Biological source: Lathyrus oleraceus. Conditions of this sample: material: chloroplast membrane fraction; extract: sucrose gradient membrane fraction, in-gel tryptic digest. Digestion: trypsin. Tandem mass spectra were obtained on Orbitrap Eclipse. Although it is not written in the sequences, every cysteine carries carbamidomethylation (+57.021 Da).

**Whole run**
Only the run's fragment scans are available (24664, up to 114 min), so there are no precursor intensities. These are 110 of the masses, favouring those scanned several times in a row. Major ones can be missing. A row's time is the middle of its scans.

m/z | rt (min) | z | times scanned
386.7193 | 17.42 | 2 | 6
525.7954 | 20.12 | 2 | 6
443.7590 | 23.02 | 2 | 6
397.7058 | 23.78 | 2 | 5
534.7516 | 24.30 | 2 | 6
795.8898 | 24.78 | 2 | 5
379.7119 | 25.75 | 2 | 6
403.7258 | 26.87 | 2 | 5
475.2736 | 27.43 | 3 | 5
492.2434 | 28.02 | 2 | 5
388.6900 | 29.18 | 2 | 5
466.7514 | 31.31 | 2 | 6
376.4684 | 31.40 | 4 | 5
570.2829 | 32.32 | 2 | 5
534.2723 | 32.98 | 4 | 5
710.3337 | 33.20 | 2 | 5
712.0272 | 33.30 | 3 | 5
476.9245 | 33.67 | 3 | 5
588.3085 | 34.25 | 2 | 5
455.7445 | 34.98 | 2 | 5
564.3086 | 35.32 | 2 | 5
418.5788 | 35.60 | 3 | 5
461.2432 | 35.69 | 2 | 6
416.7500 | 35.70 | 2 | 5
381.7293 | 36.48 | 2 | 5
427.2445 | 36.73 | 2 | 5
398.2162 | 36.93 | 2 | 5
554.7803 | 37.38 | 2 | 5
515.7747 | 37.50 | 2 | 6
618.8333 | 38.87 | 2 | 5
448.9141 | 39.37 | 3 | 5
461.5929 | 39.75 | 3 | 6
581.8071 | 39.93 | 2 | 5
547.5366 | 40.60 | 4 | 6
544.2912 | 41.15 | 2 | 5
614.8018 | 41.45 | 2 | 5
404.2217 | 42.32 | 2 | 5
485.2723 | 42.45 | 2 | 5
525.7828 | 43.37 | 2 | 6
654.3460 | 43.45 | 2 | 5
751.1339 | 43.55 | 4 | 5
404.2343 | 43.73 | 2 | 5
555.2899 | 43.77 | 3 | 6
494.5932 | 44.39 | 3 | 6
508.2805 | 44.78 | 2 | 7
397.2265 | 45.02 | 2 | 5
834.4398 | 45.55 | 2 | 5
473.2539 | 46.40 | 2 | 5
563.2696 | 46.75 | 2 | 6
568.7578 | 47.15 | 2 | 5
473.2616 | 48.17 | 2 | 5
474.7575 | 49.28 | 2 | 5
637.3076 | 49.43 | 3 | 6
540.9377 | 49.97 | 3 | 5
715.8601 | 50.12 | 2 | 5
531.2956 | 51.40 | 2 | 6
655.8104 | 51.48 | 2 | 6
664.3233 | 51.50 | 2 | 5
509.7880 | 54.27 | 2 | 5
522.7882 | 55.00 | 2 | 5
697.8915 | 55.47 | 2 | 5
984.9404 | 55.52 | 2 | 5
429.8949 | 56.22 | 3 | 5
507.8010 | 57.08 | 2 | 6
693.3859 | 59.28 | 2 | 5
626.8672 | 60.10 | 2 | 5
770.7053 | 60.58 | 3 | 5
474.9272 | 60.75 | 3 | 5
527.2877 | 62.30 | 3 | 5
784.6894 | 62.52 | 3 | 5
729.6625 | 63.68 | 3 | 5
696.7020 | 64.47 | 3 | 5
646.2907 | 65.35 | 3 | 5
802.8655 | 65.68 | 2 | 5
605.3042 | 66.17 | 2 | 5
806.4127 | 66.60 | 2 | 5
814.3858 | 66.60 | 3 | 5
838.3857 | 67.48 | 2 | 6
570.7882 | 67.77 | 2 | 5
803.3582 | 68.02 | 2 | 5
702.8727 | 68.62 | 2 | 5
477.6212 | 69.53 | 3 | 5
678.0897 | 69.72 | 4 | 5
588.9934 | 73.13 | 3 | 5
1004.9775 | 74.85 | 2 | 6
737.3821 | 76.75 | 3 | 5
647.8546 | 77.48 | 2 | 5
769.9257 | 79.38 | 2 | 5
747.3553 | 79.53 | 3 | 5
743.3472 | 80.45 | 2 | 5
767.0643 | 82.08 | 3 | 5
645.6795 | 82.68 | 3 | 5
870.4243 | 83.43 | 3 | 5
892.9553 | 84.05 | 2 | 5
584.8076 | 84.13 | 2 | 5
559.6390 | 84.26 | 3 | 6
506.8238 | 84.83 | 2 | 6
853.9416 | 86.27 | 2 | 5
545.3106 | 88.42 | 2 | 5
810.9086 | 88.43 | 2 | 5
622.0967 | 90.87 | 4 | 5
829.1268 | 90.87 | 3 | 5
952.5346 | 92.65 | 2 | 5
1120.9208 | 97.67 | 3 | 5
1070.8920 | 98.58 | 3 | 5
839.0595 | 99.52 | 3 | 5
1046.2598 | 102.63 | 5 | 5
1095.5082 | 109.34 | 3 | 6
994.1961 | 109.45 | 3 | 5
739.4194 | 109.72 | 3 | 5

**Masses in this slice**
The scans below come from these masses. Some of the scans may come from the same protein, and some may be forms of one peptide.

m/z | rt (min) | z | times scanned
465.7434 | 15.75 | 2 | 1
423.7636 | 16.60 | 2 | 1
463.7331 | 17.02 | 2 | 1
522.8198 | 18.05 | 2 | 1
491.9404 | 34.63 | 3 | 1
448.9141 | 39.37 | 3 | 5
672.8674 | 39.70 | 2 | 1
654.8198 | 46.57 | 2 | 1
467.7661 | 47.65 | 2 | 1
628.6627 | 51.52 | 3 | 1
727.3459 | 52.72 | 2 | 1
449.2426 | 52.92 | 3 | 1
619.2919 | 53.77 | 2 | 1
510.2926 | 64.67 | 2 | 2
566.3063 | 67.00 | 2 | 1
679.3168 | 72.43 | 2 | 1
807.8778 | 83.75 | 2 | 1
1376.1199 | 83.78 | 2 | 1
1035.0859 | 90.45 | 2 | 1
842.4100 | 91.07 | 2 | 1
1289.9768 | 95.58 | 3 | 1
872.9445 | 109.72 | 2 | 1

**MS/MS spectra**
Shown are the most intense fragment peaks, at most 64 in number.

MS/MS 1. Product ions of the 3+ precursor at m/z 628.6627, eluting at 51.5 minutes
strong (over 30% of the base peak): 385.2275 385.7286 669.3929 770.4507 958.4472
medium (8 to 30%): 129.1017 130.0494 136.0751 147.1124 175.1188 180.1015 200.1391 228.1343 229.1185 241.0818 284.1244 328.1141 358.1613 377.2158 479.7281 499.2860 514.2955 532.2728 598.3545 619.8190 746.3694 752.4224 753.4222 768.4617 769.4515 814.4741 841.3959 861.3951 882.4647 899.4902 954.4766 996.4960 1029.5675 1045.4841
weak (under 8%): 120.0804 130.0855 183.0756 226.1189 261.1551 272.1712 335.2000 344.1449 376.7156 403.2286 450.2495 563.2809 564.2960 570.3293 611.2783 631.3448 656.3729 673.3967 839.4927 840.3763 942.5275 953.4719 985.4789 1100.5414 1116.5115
Fragment ions: 147.1124 (y1), 261.1551 (y2), 403.2286 (y4), 532.2728 (y5), 631.3448 (y6), 746.3694 (y7), 861.3951 (y8), 958.4472 (y9), 479.7281 (y9^2), 1045.4841 (y10), 1116.5115 (y11), 499.2860 (b5), 598.3545 (b6), 669.3929 (b7), 335.2000 (b7^2), 768.4617 (b8), 839.4927 (b9), 129.1017 (y1-18), 130.0855 (y1-17), 226.1189 (b2-18), 284.1244 (b3-17), 328.1141 (internal PDD), 344.1449 (internal DVE)
Top candidate: DKGVVVAVASPDDVEAANK [0.99]

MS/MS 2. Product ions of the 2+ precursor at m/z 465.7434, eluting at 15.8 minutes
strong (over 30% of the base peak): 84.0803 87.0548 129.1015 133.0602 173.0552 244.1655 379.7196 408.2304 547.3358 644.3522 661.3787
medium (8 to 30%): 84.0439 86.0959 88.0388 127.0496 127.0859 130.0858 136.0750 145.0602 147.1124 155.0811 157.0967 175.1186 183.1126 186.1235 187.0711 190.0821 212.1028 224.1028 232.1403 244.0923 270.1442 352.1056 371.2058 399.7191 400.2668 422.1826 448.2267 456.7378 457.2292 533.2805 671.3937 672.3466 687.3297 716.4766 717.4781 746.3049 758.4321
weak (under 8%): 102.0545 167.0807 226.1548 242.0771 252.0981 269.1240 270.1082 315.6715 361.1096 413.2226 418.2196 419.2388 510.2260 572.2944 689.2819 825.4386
Fragment ions: 147.1124 (y1), 244.1655 (y2), 400.2668 (y3), 547.3358 (y4), 661.3787 (y5), 758.4321 (y6), 379.7196 (y6^2), 408.2304 (y7^2), 173.0552 (b2), 270.1082 (b3), 129.1015 (y1-18), 130.0858 (y1-17), 226.1548 (y2-18), 644.3522 (y5-17), 371.2058 (y6-17^2), 399.7191 (y7-17^2), 252.0981 (b3-18), 88.0388 (a1), 145.0602 (a2), 456.7378 (precursor-18^2), 457.2292 (precursor-17^2), 127.0859 (internal GP-28), 155.0811 (internal GP), 212.1028 (internal PN), 269.1240 (internal GPN), 418.2196 (internal NFR), 84.0803 (imm. K-17), 87.0548 (imm. N)
Top candidate: N[Deamidated]GPNFRPK [0.99]

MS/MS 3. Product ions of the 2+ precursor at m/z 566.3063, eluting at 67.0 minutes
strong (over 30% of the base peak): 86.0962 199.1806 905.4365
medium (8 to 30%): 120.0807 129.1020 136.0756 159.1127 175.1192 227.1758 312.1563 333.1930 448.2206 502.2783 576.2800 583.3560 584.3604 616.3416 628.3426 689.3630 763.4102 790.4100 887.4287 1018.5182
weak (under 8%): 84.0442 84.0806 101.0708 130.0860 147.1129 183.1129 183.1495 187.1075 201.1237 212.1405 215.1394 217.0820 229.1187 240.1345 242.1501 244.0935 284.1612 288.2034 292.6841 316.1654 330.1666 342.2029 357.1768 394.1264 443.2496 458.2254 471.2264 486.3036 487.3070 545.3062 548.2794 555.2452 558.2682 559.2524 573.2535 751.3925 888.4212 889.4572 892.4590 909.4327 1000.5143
Fragment ions: 147.1129 (y1), 333.1930 (y2), 448.2206 (y3), 576.2800 (y4), 689.3630 (y5), 790.4100 (y6), 905.4365 (y7), 1018.5182 (y8), 227.1758 (b2), 342.2029 (b3), 443.2496 (b4), 129.1020 (y1-18), 130.0860 (y1-17), 316.1654 (y2-17), 558.2682 (y4-18), 559.2524 (y4-17), 887.4287 (y7-18), 1000.5143 (y8-18), 199.1806 (a2), 201.1237 (internal ID-28), 215.1394 (internal TL), 217.0820 (internal DT), 229.1187 (internal ID), 242.1501 (internal LQ), 244.0935 (internal QD), 312.1563 (internal IDT-18), 330.1666 (internal IDT), 357.1768 (internal LQD), 458.2254 (internal DTLQ), 84.0442 (imm. Q-17), 84.0806 (imm. K-17), 86.0962 (imm. L/I), 101.0708 (imm. Q)
Top candidate: LIDTLQDWK [0.99]

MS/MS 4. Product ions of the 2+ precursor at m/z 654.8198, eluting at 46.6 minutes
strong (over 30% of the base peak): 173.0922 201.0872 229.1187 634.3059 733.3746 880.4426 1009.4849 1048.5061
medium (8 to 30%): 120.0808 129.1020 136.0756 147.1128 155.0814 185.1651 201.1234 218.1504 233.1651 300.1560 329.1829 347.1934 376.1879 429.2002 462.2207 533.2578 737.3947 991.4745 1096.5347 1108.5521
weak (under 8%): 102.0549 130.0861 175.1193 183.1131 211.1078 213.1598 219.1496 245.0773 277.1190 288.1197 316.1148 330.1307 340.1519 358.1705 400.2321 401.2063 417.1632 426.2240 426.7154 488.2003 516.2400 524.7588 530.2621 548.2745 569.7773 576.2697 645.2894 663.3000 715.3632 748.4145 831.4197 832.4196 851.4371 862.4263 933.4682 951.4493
Fragment ions: 147.1128 (y1), 218.1504 (y2), 347.1934 (y3), 462.2207 (y4), 533.2578 (y5), 634.3059 (y6), 733.3746 (y7), 880.4426 (y8), 1009.4849 (y9), 1108.5521 (y10), 201.0872 (b2), 300.1560 (b3), 429.2002 (b4), 576.2697 (b5), 129.1020 (y1-18), 130.0861 (y1-17), 201.1234 (y2-17), 329.1829 (y3-18), 715.3632 (y7-18), 862.4263 (y8-18), 991.4745 (y9-18), 173.0922 (a2), 401.2063 (a4), 548.2745 (a5), 211.1078 (internal EV-18), 229.1187 (internal EV), 245.0773 (internal DE), 277.1190 (internal EF), 288.1197 (internal TAD), 316.1148 (internal ADE), 376.1879 (internal VEF), 417.1632 (internal TADE), 102.0549 (imm. E), 120.0808 (imm. F)
Top candidate: AEVEFVTADEAK [0.99]

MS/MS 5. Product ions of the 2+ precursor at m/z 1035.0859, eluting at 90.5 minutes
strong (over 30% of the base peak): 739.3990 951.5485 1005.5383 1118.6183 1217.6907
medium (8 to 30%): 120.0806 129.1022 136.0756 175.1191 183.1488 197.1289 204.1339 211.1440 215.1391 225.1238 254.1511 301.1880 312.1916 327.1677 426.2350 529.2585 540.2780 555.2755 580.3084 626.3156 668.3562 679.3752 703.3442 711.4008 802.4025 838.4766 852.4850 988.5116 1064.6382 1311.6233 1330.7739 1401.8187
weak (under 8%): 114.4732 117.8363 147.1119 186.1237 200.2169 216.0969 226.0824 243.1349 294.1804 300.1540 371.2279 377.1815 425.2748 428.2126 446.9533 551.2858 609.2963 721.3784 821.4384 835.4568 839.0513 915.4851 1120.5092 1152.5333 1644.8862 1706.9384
Fragment ions: 147.1119 (y1), 204.1339 (y2), 580.3084 (y5), 679.3752 (y6), 1005.5383 (y9), 1118.6183 (y10), 1217.6907 (y11), 1330.7739 (y12), 1401.8187 (y13), 1644.8862 (y15), 211.1440 (b2), 425.2748 (b4), 668.3562 (b6), 739.3990 (b7), 852.4850 (b8), 951.5485 (b9), 1064.6382 (b10), 129.1022 (y1-18), 186.1237 (y2-18), 988.5116 (y9-17), 721.3784 (b7-18), 835.4568 (b8-17), 183.1488 (a2), 711.4008 (a7), 197.1289 (internal LT-18), 215.1391 (internal LT), 216.0969 (internal TN), 294.1804 (internal PLT-18), 312.1916 (internal PLT), 327.1677 (internal PTQ), 377.1815 (internal VNY), 426.2350 (internal PLTN), 428.2126 (internal NEAI), 540.2780 (internal PTQVN), 555.2755 (internal PLTNE), 626.3156 (internal PLTNEA), 703.3442 (internal PTQVNY), 136.0756 (imm. Y)
Top candidate: LPLTNEAIVIPTQVNYVGK [0.95]

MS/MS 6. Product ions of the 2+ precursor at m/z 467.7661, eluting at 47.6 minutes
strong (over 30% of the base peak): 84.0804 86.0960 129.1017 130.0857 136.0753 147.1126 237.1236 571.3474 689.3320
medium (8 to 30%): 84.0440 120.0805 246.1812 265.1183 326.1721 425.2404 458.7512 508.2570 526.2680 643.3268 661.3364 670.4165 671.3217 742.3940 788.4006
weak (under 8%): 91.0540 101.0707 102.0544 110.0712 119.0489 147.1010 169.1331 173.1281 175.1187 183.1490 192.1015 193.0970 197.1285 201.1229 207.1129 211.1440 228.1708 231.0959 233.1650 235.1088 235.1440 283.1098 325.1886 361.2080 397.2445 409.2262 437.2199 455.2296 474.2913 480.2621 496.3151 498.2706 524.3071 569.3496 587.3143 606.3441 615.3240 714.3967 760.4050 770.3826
Fragment ions: 147.1126 (y1), 246.1812 (y2), 361.2080 (y3), 474.2913 (y4), 571.3474 (y5), 670.4165 (y6), 265.1183 (b2), 129.1017 (y1-18), 130.0857 (y1-17), 228.1708 (y2-18), 237.1236 (a2), 169.1331 (internal VP-28), 183.1490 (internal PL-28), 197.1285 (internal VP), 211.1440 (internal PL), 326.1721 (internal PLD), 425.2404 (internal VPLD), 84.0804 (imm. K-17), 86.0960 (imm. L/I), 136.0753 (imm. Y)
Top candidate: TYVPLDVK [0.99]

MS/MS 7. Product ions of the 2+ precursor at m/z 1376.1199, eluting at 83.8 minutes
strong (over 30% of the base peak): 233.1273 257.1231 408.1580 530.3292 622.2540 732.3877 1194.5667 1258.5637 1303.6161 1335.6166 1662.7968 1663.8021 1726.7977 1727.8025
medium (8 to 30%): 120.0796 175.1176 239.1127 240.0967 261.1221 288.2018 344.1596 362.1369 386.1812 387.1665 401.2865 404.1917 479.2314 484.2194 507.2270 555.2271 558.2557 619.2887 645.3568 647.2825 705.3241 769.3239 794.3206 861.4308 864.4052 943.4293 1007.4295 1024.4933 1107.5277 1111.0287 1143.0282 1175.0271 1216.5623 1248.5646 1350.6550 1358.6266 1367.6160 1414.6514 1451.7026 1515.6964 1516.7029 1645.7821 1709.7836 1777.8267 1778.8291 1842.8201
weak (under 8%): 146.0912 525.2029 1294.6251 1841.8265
Fragment ions: 175.1176 (y1), 288.2018 (y2), 401.2865 (y3), 530.3292 (y4), 645.3568 (y5), 732.3877 (y6), 861.4308 (y7), 1024.4933 (y8), 1258.5637 (y10), 1414.6514 (y12), 1515.6964 (y13), 1726.7977 (y15), 1841.8265 (y16), 257.1231 (b2), 404.1917 (b3), 1107.5277 (y9-64), 1194.5667 (y10-64), 1350.6550 (y12-64), 1451.7026 (y13-64), 1662.7968 (y15-64), 1709.7836 (y15-17), 1777.8267 (y16-64), 239.1127 (b2-18), 240.0967 (b2-17), 386.1812 (b3-18), 387.1665 (b3-17), 484.2194 (b4-17), 647.2825 (b5-17), 794.3206 (b6-17), 1007.4295 (b8-18), 1516.7029 (b14-64), 1367.6160 (precursor-17^2), 362.1369 (internal M[Oxidation]VD), 408.1580 (internal PYM[Oxidation]), 507.2270 (internal PYM[Oxidation]V), 525.2029 (internal YM[Oxidation]VD), 555.2271 (internal FPYM[Oxidation]), 622.2540 (internal PYM[Oxidation]VD), 120.0796 (imm. F), 1663.8021 (y15-64+i), 1727.8025 (y15+i), 1778.8291 (y16-64+i), 1842.8201 (y16+i)
Top candidate: QQFPYM[Oxidation]VDPNTGVSM[Oxidation]YESDEIIR [0.99]

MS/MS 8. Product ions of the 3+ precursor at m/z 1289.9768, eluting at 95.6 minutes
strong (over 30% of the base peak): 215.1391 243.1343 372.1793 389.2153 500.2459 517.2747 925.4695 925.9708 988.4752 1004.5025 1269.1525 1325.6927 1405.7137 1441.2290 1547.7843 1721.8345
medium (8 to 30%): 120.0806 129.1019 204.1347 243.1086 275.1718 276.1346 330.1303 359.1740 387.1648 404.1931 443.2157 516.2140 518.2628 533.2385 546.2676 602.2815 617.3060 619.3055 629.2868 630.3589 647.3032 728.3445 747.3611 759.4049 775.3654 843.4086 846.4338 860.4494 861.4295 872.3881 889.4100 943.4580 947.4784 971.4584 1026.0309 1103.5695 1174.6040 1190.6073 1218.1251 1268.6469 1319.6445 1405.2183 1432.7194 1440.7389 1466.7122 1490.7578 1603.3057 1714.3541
Fragment ions: 204.1347 (y2), 275.1718 (y3), 389.2153 (y4), 517.2747 (y5), 630.3589 (y6), 759.4049 (y7), 860.4494 (y8), 947.4784 (y9), 1004.5025 (y10), 1103.5695 (y11), 1190.6073 (y12), 1319.6445 (y13), 1466.7122 (y14), 1721.8345 (y17), 861.4295 (y17^2), 925.4695 (y18^2), 1174.6040 (y23^2), 1218.1251 (y24^2), 1268.6469 (y25^2), 1405.2183 (y27^2), 1440.7389 (y28^2), 243.1343 (b2), 372.1793 (b3), 443.2157 (b4), 647.3032 (b6), 775.3654 (b7), 889.4100 (b8), 988.4752 (b9), 1432.7194 (b27^2), 129.1019 (y1-18), 500.2459 (y5-17), 629.2868 (b6-18), 872.3881 (b8-17), 971.4584 (b9-17), 215.1391 (a2), 619.3055 (a6), 243.1086 (internal QN), 276.1346 (internal FQ), 330.1303 (internal EEA), 404.1931 (internal AGFQ), 120.0806 (imm. F), 925.9708 (y18^2+i), 1269.1525 (y25^2+i), 1405.7137 (y27^2+i)
Top candidate: LEEAGFQNVACITSGLQTVKPGTFESVGSTELQNAGK [0.99]

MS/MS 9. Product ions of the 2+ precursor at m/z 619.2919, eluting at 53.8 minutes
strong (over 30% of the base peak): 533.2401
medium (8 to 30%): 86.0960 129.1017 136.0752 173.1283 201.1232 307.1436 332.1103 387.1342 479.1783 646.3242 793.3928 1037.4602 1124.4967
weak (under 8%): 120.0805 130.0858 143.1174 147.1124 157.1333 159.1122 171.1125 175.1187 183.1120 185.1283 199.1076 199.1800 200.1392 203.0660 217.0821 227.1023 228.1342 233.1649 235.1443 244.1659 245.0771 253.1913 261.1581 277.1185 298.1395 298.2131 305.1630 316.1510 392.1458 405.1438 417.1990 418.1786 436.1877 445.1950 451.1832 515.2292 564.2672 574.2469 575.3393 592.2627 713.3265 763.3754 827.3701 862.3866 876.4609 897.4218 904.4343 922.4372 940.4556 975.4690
Fragment ions: 147.1124 (y1), 307.1436 (y2), 436.1877 (y3), 533.2401 (y4), 646.3242 (y5), 793.3928 (y6), 922.4372 (y7), 1037.4602 (y8), 1124.4967 (y9), 201.1232 (b2), 316.1510 (b3), 445.1950 (b4), 592.2627 (b5), 129.1017 (y1-18), 130.0858 (y1-17), 418.1786 (y3-18), 515.2292 (y4-18), 904.4343 (y7-18), 183.1120 (b2-18), 298.1395 (b3-18), 574.2469 (b5-18), 173.1283 (a2), 417.1990 (a4), 564.2672 (a5), 199.1076 (internal PE-28), 203.0660 (internal SD), 217.0821 (internal DE-28), 227.1023 (internal PE), 233.1649 (internal FI-28), 245.0771 (internal DE), 261.1581 (internal FI), 277.1185 (internal EF), 332.1103 (internal SDE), 387.1342 (internal PEC), 392.1458 (internal DEF), 479.1783 (internal SDEF), 86.0960 (imm. L/I), 120.0805 (imm. F)
Top candidate: ISDEFIPECK [0.99]

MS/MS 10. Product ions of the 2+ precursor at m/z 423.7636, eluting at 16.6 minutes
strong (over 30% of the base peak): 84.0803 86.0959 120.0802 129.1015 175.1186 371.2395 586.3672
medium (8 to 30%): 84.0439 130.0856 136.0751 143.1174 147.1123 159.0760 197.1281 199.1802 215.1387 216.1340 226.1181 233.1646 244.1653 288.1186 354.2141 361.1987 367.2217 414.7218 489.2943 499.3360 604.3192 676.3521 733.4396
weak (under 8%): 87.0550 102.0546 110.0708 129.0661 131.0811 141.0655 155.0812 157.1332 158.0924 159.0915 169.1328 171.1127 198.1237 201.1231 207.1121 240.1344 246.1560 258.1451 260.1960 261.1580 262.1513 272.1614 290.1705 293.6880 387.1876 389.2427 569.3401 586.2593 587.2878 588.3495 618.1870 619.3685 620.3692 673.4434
Fragment ions: 175.1186 (y1), 371.2395 (y3), 499.3360 (y4), 586.3672 (y5), 293.6880 (y5^2), 733.4396 (y6), 367.2217 (y6^2), 261.1580 (b2), 158.0924 (y1-17), 354.2141 (y3-17), 569.3401 (y5-17), 233.1646 (a2), 169.1328 (internal PV-28), 197.1281 (internal PV), 198.1237 (internal SK-18), 216.1340 (internal SK), 84.0803 (imm. K-17), 86.0959 (imm. L/I), 120.0802 (imm. F)
Top candidate: LFSKPVR [0.80]

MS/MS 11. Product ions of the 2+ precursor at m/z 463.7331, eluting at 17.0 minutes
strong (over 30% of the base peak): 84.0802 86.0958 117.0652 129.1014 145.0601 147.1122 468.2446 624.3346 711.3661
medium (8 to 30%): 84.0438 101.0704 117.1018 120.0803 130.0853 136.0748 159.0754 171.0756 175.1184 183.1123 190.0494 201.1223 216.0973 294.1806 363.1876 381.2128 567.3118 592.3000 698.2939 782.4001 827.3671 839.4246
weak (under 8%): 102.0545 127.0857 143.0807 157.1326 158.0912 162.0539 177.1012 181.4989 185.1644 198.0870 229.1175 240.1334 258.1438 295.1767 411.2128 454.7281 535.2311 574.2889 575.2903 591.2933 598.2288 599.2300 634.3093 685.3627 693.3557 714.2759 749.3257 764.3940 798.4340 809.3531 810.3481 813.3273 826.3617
Fragment ions: 147.1122 (y1), 294.1806 (y2), 381.2128 (y3), 468.2446 (y4), 567.3118 (y5), 624.3346 (y6), 711.3661 (y7), 782.4001 (y8), 839.4246 (y9), 145.0601 (b2), 216.0973 (b3), 129.1014 (y1-18), 130.0853 (y1-17), 693.3557 (y7-18), 764.3940 (y8-18), 411.2128 (y9-18^2), 198.0870 (b3-18), 117.0652 (a2), 454.7281 (precursor-18^2), 159.0754 (internal AS), 84.0802 (imm. K-17), 120.0803 (imm. F)
Top candidate: SGASGVSSFK [0.99]

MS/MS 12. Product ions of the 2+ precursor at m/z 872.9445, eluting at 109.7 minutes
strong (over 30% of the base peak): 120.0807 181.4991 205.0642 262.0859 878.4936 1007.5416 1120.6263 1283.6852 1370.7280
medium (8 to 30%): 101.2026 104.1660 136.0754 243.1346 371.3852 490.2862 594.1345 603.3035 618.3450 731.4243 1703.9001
Fragment ions: 490.2862 (y4), 618.3450 (y5), 731.4243 (y6), 878.4936 (y7), 1007.5416 (y8), 1120.6263 (y9), 1283.6852 (y10), 1370.7280 (y11), 205.0642 (b2), 262.0859 (b3), 243.1346 (internal LE), 120.0807 (imm. F), 136.0754 (imm. Y)
Top candidate: M[Oxidation]GGLSYLEFLQTLEK [0.99]

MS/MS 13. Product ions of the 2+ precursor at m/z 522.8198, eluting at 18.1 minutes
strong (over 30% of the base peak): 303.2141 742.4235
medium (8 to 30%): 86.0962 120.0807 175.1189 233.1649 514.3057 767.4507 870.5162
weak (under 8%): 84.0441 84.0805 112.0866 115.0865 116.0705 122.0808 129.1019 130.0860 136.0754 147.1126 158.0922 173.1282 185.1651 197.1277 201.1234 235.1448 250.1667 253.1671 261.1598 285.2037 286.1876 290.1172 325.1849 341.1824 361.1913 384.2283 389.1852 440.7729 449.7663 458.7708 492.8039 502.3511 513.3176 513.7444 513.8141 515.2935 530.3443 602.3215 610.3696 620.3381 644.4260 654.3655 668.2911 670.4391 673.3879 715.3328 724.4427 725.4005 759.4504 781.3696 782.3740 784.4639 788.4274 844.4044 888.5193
Fragment ions: 175.1189 (y1), 303.2141 (y2), 515.2935 (y4), 261.1598 (b2), 530.3443 (b4), 742.4235 (b6), 870.5162 (b7), 158.0922 (y1-17), 285.2037 (y2-18), 286.1876 (y2-17), 654.3655 (y5-17), 767.4507 (y6-17), 384.2283 (y6-17^2), 440.7729 (y7-17^2), 513.3176 (b4-17), 610.3696 (b5-17), 725.4005 (b6-17), 233.1649 (a2), 502.3511 (a4), 513.8141 (precursor-18^2), 514.3057 (precursor-17^2), 341.1824 (internal PDK), 84.0805 (imm. K-17), 86.0962 (imm. L/I), 112.0866 (imm. R-17), 120.0807 (imm. F)
Top candidate: FIIRPDKR [0.98]

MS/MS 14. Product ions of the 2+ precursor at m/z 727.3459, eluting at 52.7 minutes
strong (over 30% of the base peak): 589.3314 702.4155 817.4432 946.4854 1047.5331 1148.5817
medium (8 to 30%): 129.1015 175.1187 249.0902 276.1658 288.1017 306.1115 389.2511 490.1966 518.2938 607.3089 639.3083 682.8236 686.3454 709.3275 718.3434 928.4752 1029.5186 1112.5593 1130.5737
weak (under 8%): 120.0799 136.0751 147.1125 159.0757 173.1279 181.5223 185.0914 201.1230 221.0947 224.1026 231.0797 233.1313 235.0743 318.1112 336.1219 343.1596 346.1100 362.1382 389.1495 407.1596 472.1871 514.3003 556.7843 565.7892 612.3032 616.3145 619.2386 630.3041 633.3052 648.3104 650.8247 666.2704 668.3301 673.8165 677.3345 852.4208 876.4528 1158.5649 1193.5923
Fragment ions: 175.1187 (y1), 276.1658 (y2), 389.2511 (y3), 518.2938 (y4), 589.3314 (y5), 702.4155 (y6), 817.4432 (y7), 946.4854 (y8), 1047.5331 (y9), 1148.5817 (y10), 648.3104 (y11^2), 159.0757 (b2), 306.1115 (b3), 407.1596 (b4), 928.4752 (y8-18), 1029.5186 (y9-18), 1130.5737 (y10-18), 565.7892 (y10-18^2), 616.3145 (y11-64^2), 639.3083 (y11-18^2), 682.8236 (y12-18^2), 288.1017 (b3-18), 343.1596 (b4-64), 389.1495 (b4-18), 490.1966 (b5-18), 619.2386 (b6-18), 718.3434 (precursor-18^2), 221.0947 (internal M[Oxidation]T-28), 231.0797 (internal M[Oxidation]T-18), 235.0743 (internal SM[Oxidation]), 249.0902 (internal M[Oxidation]T), 318.1112 (internal SM[Oxidation]T-18), 336.1219 (internal SM[Oxidation]T)
Top candidate: ASM[Oxidation]TTEDLAELTR [0.99]

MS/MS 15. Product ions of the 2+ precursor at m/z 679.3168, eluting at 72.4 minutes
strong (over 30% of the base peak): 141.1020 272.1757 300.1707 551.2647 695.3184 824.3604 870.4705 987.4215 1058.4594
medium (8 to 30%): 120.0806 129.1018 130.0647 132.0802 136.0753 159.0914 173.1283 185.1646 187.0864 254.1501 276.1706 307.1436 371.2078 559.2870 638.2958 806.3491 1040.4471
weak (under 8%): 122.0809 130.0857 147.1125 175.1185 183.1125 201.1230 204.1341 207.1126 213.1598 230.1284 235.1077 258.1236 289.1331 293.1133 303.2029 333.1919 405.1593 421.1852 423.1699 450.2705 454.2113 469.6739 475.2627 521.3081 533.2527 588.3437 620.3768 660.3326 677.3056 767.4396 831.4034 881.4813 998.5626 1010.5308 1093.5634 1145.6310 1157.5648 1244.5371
Fragment ions: 147.1125 (y1), 307.1436 (y2), 454.2113 (y3), 551.2647 (y4), 638.2958 (y5), 695.3184 (y6), 824.3604 (y7), 987.4215 (y8), 1058.4594 (y9), 1244.5371 (y10), 300.1707 (b2), 371.2078 (b3), 129.1018 (y1-18), 130.0857 (y1-17), 289.1331 (y2-18), 533.2527 (y4-18), 677.3056 (y6-18), 806.3491 (y7-18), 1040.4471 (y9-18), 272.1757 (a2), 207.1126 (internal AY-28), 230.1284 (internal WA-28), 235.1077 (internal AY), 258.1236 (internal WA), 293.1133 (internal YE), 405.1593 (internal PFC), 421.1852 (internal WAY), 120.0806 (imm. F), 136.0753 (imm. Y), 159.0914 (imm. W)
Top candidate: LWAYEGSPFCK [0.99]

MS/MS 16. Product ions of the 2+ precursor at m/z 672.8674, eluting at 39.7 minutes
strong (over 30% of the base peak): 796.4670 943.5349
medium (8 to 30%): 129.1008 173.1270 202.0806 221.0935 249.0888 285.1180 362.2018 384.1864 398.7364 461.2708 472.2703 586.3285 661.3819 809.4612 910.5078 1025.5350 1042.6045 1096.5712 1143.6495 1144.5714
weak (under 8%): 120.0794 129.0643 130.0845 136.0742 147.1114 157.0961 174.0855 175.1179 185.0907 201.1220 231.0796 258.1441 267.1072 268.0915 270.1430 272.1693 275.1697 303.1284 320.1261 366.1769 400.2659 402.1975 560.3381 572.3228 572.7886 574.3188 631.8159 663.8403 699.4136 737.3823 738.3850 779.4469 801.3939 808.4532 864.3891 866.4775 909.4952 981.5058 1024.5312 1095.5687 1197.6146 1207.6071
Fragment ions: 175.1179 (y1), 272.1693 (y2), 400.2659 (y3), 586.3285 (y5), 699.4136 (y6), 796.4670 (y7), 398.7364 (y7^2), 943.5349 (y8), 472.2703 (y8^2), 1042.6045 (y9), 1143.6495 (y10), 572.3228 (y10^2), 202.0806 (b2), 303.1284 (b3), 402.1975 (b4), 779.4469 (y7-17), 285.1180 (b3-18), 384.1864 (b4-18), 174.0855 (a2), 173.1270 (internal TV-28), 201.1220 (internal TV), 258.1441 (internal EK), 120.0794 (imm. F)
Top candidate: NSTVFPLGEKPR [0.99]
Likely interfering peptide: M[Oxidation]TADTFTVVSQK (2+), giving 147.1114 (y1), 249.0888 (b2), 275.1697 (y2), 320.1261 (b3), 362.2018 (y3), 461.2708 (y4), 560.3381 (y5), 661.3819 (y6), 808.4532 (y7), 909.4952 (y8), 1024.5312 (y9), 1095.5687 (y10)

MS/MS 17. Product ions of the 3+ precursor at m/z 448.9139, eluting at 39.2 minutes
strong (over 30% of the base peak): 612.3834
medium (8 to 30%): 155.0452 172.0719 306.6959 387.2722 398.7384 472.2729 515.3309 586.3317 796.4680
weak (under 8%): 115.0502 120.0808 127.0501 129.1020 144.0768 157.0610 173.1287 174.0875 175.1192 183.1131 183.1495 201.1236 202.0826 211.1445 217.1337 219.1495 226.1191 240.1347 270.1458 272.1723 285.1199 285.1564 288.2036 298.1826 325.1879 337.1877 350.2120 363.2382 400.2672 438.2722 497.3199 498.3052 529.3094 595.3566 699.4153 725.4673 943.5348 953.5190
The same neutral mass as scan 16, in a different charge state and at about the same time. The peaks in common include that scan's y2, y3, y5, y6, y7, y7^2, y8 and y8^2.
Fragment ions: 175.1192 (y1), 272.1723 (y2), 400.2672 (y3), 529.3094 (y4), 586.3317 (y5), 699.4153 (y6), 350.2120 (y6^2), 796.4680 (y7), 398.7384 (y7^2), 943.5348 (y8), 472.2729 (y8^2), 202.0826 (b2), 285.1564 (y5-17^2), 285.1199 (b3-18), 174.0875 (a2), 120.0808 (imm. F)
Top candidate: NSTVFPLGEKPR [0.99]
Likely interfering peptide: GNLPQVIR (2+), giving 172.0719 (b2), 288.2036 (y2), 387.2722 (y3), 515.3309 (y4), 612.3834 (y5), 725.4673 (y6)

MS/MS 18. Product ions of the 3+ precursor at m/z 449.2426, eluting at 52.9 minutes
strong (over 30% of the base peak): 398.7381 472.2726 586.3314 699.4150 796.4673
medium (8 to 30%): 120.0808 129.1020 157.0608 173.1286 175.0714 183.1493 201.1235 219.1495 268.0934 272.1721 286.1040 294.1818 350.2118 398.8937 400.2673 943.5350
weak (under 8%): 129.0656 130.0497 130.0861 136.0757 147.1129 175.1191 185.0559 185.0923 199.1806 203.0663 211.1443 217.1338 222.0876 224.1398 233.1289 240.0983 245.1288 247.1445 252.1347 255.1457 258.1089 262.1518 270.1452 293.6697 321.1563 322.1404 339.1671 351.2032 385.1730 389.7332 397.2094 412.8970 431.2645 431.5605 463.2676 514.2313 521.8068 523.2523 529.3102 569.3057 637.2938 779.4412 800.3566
Relative to scan 16, this peptide measures about 0.99 Da heavier. The peaks in common include scan 16's y2, y3, y5, y6, y7, y7^2, y8 and y8^2. Moved by the same mass: that scan's b2 to 203.0663.
Fragment ions: 175.1191 (y1), 272.1721 (y2), 400.2673 (y3), 529.3102 (y4), 586.3314 (y5), 293.6697 (y5^2), 699.4150 (y6), 350.2118 (y6^2), 796.4673 (y7), 398.7381 (y7^2), 943.5350 (y8), 472.2726 (y8^2), 521.8068 (y9^2), 203.0663 (b2), 255.1457 (y2-17), 569.3057 (y5-17), 779.4412 (y7-17), 389.7332 (y7-18^2), 463.2676 (y8-18^2), 185.0559 (b2-18), 286.1040 (b3-18), 385.1730 (b4-18), 175.0714 (a2), 173.1286 (internal TV-28), 183.1493 (internal PL-28), 201.1235 (internal TV), 211.1443 (internal PL), 217.1338 (internal FP-28), 219.1495 (internal VF-28), 245.1288 (internal FP), 247.1445 (internal VF), 397.2094 (internal PLGE), 120.0808 (imm. F)
Top candidate: N[Deamidated]STVFPLGEKPR [0.98]

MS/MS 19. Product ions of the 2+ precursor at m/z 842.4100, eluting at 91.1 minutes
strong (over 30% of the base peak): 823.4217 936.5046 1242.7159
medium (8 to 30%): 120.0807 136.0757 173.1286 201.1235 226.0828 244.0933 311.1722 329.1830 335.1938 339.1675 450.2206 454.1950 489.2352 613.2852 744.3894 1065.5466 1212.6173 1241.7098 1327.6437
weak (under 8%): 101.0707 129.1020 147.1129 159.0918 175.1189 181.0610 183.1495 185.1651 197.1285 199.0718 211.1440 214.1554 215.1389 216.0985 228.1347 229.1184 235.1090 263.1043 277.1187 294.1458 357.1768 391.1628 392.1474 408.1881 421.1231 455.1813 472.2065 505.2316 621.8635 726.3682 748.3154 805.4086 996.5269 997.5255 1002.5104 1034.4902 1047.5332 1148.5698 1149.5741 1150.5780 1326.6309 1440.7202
Fragment ions: 147.1129 (y1), 335.1938 (y3), 450.2206 (y4), 613.2852 (y5), 726.3682 (y6), 823.4217 (y7), 936.5046 (y8), 1065.5466 (y9), 1212.6173 (y10), 1327.6437 (y11), 1440.7202 (y12), 244.0933 (b2), 357.1768 (b3), 472.2065 (b4), 748.3154 (b6), 129.1020 (y1-18), 805.4086 (y7-18), 1047.5332 (y9-18), 226.0828 (b2-18), 339.1675 (b3-18), 454.1950 (b4-18), 455.1813 (b4-17), 216.0985 (a2), 329.1830 (a3), 183.1495 (internal LP-28), 201.1235 (internal LD-28), 211.1440 (internal LP), 228.1347 (internal NL), 229.1184 (internal LD), 235.1090 (internal DF-28), 263.1043 (internal DF), 277.1187 (internal FE), 392.1474 (internal DFE), 489.2352 (internal PLYD), 505.2316 (internal LDFE), 120.0807 (imm. F), 136.0757 (imm. Y)
Top candidate: ENLDFELPLYDSTK [0.99]

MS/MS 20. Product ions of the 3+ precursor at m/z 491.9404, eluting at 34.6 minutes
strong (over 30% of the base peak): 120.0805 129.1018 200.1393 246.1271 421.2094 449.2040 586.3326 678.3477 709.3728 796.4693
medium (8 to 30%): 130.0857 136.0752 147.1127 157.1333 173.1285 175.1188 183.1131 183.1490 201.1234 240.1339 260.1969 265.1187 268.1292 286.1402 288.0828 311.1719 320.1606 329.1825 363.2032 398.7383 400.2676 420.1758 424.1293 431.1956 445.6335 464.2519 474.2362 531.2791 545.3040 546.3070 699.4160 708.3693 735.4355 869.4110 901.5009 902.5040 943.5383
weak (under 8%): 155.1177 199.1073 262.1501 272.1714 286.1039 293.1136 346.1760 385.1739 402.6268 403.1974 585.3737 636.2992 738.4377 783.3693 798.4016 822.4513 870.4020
Relative to scan 18, the neutral mass is about 128.09 Da heavier. Shared peaks include that scan's y1, y2, y3, y5, y6, y7, y7^2 and y8.
Fragment ions: 175.1188 (y1), 272.1714 (y2), 400.2676 (y3), 586.3326 (y5), 699.4160 (y6), 796.4693 (y7), 398.7383 (y7^2), 943.5383 (y8), 531.2791 (b5), 678.3477 (b6), 464.2519 (b9-18^2), 120.0805 (imm. F)
Top candidate: KN[Deamidated]STVFPLGEKPR [0.95]

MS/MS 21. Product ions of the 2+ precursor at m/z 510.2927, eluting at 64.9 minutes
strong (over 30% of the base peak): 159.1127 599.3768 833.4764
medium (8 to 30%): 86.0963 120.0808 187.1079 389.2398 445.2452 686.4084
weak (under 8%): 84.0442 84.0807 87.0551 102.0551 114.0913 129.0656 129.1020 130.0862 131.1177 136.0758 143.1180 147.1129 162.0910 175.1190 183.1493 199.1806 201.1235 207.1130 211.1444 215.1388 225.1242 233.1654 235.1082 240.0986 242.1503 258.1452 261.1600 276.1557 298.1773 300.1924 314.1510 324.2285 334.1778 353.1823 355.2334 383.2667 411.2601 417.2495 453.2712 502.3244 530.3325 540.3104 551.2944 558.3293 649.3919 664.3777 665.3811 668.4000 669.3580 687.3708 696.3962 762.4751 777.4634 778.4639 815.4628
Fragment ions: 147.1129 (y1), 276.1557 (y2), 389.2398 (y3), 502.3244 (y4), 599.3768 (y5), 300.1924 (y5^2), 686.4084 (y6), 833.4764 (y7), 187.1079 (b2), 334.1778 (b3), 129.1020 (y1-18), 130.0862 (y1-17), 258.1452 (y2-18), 668.4000 (y6-18), 815.4628 (y7-18), 159.1127 (a2), 183.1493 (internal PL-28), 207.1130 (internal FS-28), 211.1444 (internal PL), 235.1082 (internal FS), 298.1773 (internal SPL), 324.2285 (internal PLI), 411.2601 (internal SPLI), 445.2452 (internal FSPL), 453.2712 (internal PLIE), 84.0442 (imm. E-18), 84.0807 (imm. K-17), 86.0963 (imm. L/I), 102.0551 (imm. E), 120.0808 (imm. F)
Top candidate: SVFSPLIEK [0.99]
Likely interfering peptide: LQLIGVGYR (2+), giving 175.1190 (y1), 242.1503 (b2), 355.2334 (b3), 551.2944 (y5), 664.3777 (y6), 777.4634 (y7)

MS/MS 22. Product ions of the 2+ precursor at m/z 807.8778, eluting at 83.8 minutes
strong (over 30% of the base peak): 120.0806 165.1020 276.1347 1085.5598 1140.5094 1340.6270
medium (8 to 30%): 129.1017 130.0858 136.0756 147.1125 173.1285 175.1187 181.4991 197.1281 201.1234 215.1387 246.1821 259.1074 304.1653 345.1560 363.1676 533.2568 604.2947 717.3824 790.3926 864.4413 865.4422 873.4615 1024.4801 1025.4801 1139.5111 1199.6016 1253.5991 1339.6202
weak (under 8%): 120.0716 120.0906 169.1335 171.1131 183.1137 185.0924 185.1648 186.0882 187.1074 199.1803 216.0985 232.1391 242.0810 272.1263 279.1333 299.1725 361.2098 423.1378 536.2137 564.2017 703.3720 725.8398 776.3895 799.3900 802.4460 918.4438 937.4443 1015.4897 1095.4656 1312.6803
Fragment ions: 147.1125 (y1), 246.1821 (y2), 361.2098 (y3), 533.2568 (y5), 604.2947 (y6), 717.3824 (y7), 864.4413 (y8), 1024.4801 (y9), 1339.6202 (y12), 276.1347 (b2), 363.1676 (b3), 1139.5111 (b10), 129.1017 (y1-18), 130.0858 (y1-17), 725.8398 (y13-17^2), 259.1074 (b2-17), 345.1560 (b3-18), 120.0806 (imm. F), 865.4422 (y8+i)
Top candidate: FQSLDCFLAGDDVK [0.99]

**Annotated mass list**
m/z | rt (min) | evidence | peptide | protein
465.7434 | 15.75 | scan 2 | N[Deamidated]GPNFRPK | GST N-terminal domain-containing protein (A0A9D4W6H8)
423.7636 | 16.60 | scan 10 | LFSKPVR (uncertain) | Peptidase M16C associated domain-containing protein (A0A9D4XR61), if the peptide is right
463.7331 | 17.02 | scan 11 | SGASGVSSFK | Dolichyl-diphosphooligosaccharide--protein glycosyltransferase subunit 1 (A0A9D4WD63)
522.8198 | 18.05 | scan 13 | FIIRPDKR | GST N-terminal domain-containing protein (A0A9D4W6H8)
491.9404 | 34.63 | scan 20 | KN[Deamidated]STVFPLGEKPR | Uncharacterized protein (A0A9D4WZ95)
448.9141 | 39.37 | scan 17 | NSTVFPLGEKPR | Uncharacterized protein (A0A9D4WZ95)
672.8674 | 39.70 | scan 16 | NSTVFPLGEKPR | Uncharacterized protein (A0A9D4WZ95)
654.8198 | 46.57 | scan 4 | AEVEFVTADEAK | Rhodanese-like domain-containing protein 9 (A0A9D5AYL7)
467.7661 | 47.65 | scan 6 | TYVPLDVK | Dolichyl-diphosphooligosaccharide--protein glycosyltransferase subunit 1 (A0A9D4WD63)
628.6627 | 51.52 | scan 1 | DKGVVVAVASPDDVEAANK | Peptidase M16C associated domain-containing protein (A0A9D4XR61)
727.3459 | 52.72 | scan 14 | ASM[Oxidation]TTEDLAELTR | Peptidase M16C associated domain-containing protein (A0A9D4XR61)
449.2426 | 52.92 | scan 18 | N[Deamidated]STVFPLGEKPR | Uncharacterized protein (A0A9D4WZ95)
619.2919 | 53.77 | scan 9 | ISDEFIPECK | Peptidase M16C associated domain-containing protein (A0A9D4XR61)
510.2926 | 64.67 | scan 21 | SVFSPLIEK | Peptidase M16C associated domain-containing protein (A0A9D4XR61)
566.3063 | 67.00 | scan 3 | LIDTLQDWK | Haloacid dehalogenase-like hydrolase domain-containing protein At4g39970 (A0A9D4VIG3)
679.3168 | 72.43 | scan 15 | LWAYEGSPFCK | GST N-terminal domain-containing protein (A0A9D4W6H8)
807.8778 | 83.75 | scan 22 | FQSLDCFLAGDDVK | Haloacid dehalogenase-like hydrolase domain-containing protein At4g39970 (A0A9D4VIG3)
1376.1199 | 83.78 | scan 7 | QQFPYM[Oxidation]VDPNTGVSM[Oxidation]YESDEIIR | GST N-terminal domain-containing protein (A0A9D4W6H8)
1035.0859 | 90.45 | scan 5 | LPLTNEAIVIPTQVNYVGK | Peptidase M16C associated domain-containing protein (A0A9D4XR61)
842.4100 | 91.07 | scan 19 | ENLDFELPLYDSTK | lycopene beta-cyclase (A0A9D4XTR3)
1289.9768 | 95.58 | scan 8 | LEEAGFQNVACITSGLQTVKPGTFESVGSTELQNAGK | Rhodanese-like domain-containing protein 9 (A0A9D5AYL7)
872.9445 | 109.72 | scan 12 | M[Oxidation]GGLSYLEFLQTLEK | Peptidase M16C associated domain-containing protein (A0A9D4XR61)

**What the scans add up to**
- Scans 1, 5, 9, 12, 14 and 21: 6 peptides of Peptidase M16C associated domain-containing protein (KIW84_046508, A0A9D4XR61). These scans cover residues 95-104, 529-537, 573-585, 787-801, 868-886 and 1035-1053 of its 1065 residues. Scan 10 may belong here too.
- Scans 2, 7, 13 and 15: 4 peptides of GST N-terminal domain-containing protein (KIW84_062223, A0A9D4W6H8). These scans cover residues 69-76, 170-177, 185-207 and 258-268 of its 333 residues.
- Scans 3 and 22: 2 peptides of Haloacid dehalogenase-like hydrolase domain-containing protein At4g39970 (KIW84_071492, A0A9D4VIG3). These scans cover residues 142-150 and 207-220 of its 305 residues.
- Scans 4 and 8: 2 peptides of Rhodanese-like domain-containing protein 9 (KIW84_032379, A0A9D5AYL7). These scans cover residues 45-56 and 156-192 of its 234 residues.
- Scans 6 and 11: 2 peptides of Dolichyl-diphosphooligosaccharide--protein glycosyltransferase subunit 1 (KIW84_064948, A0A9D4WD63). These scans cover residues 93-100 and 271-280 of its 492 residues.
- Scans 16, 17, 18 and 20: 2 peptides of Uncharacterized protein (KIW84_055685, A0A9D4WZ95). These scans cover residues 56-68 of its 195 residues.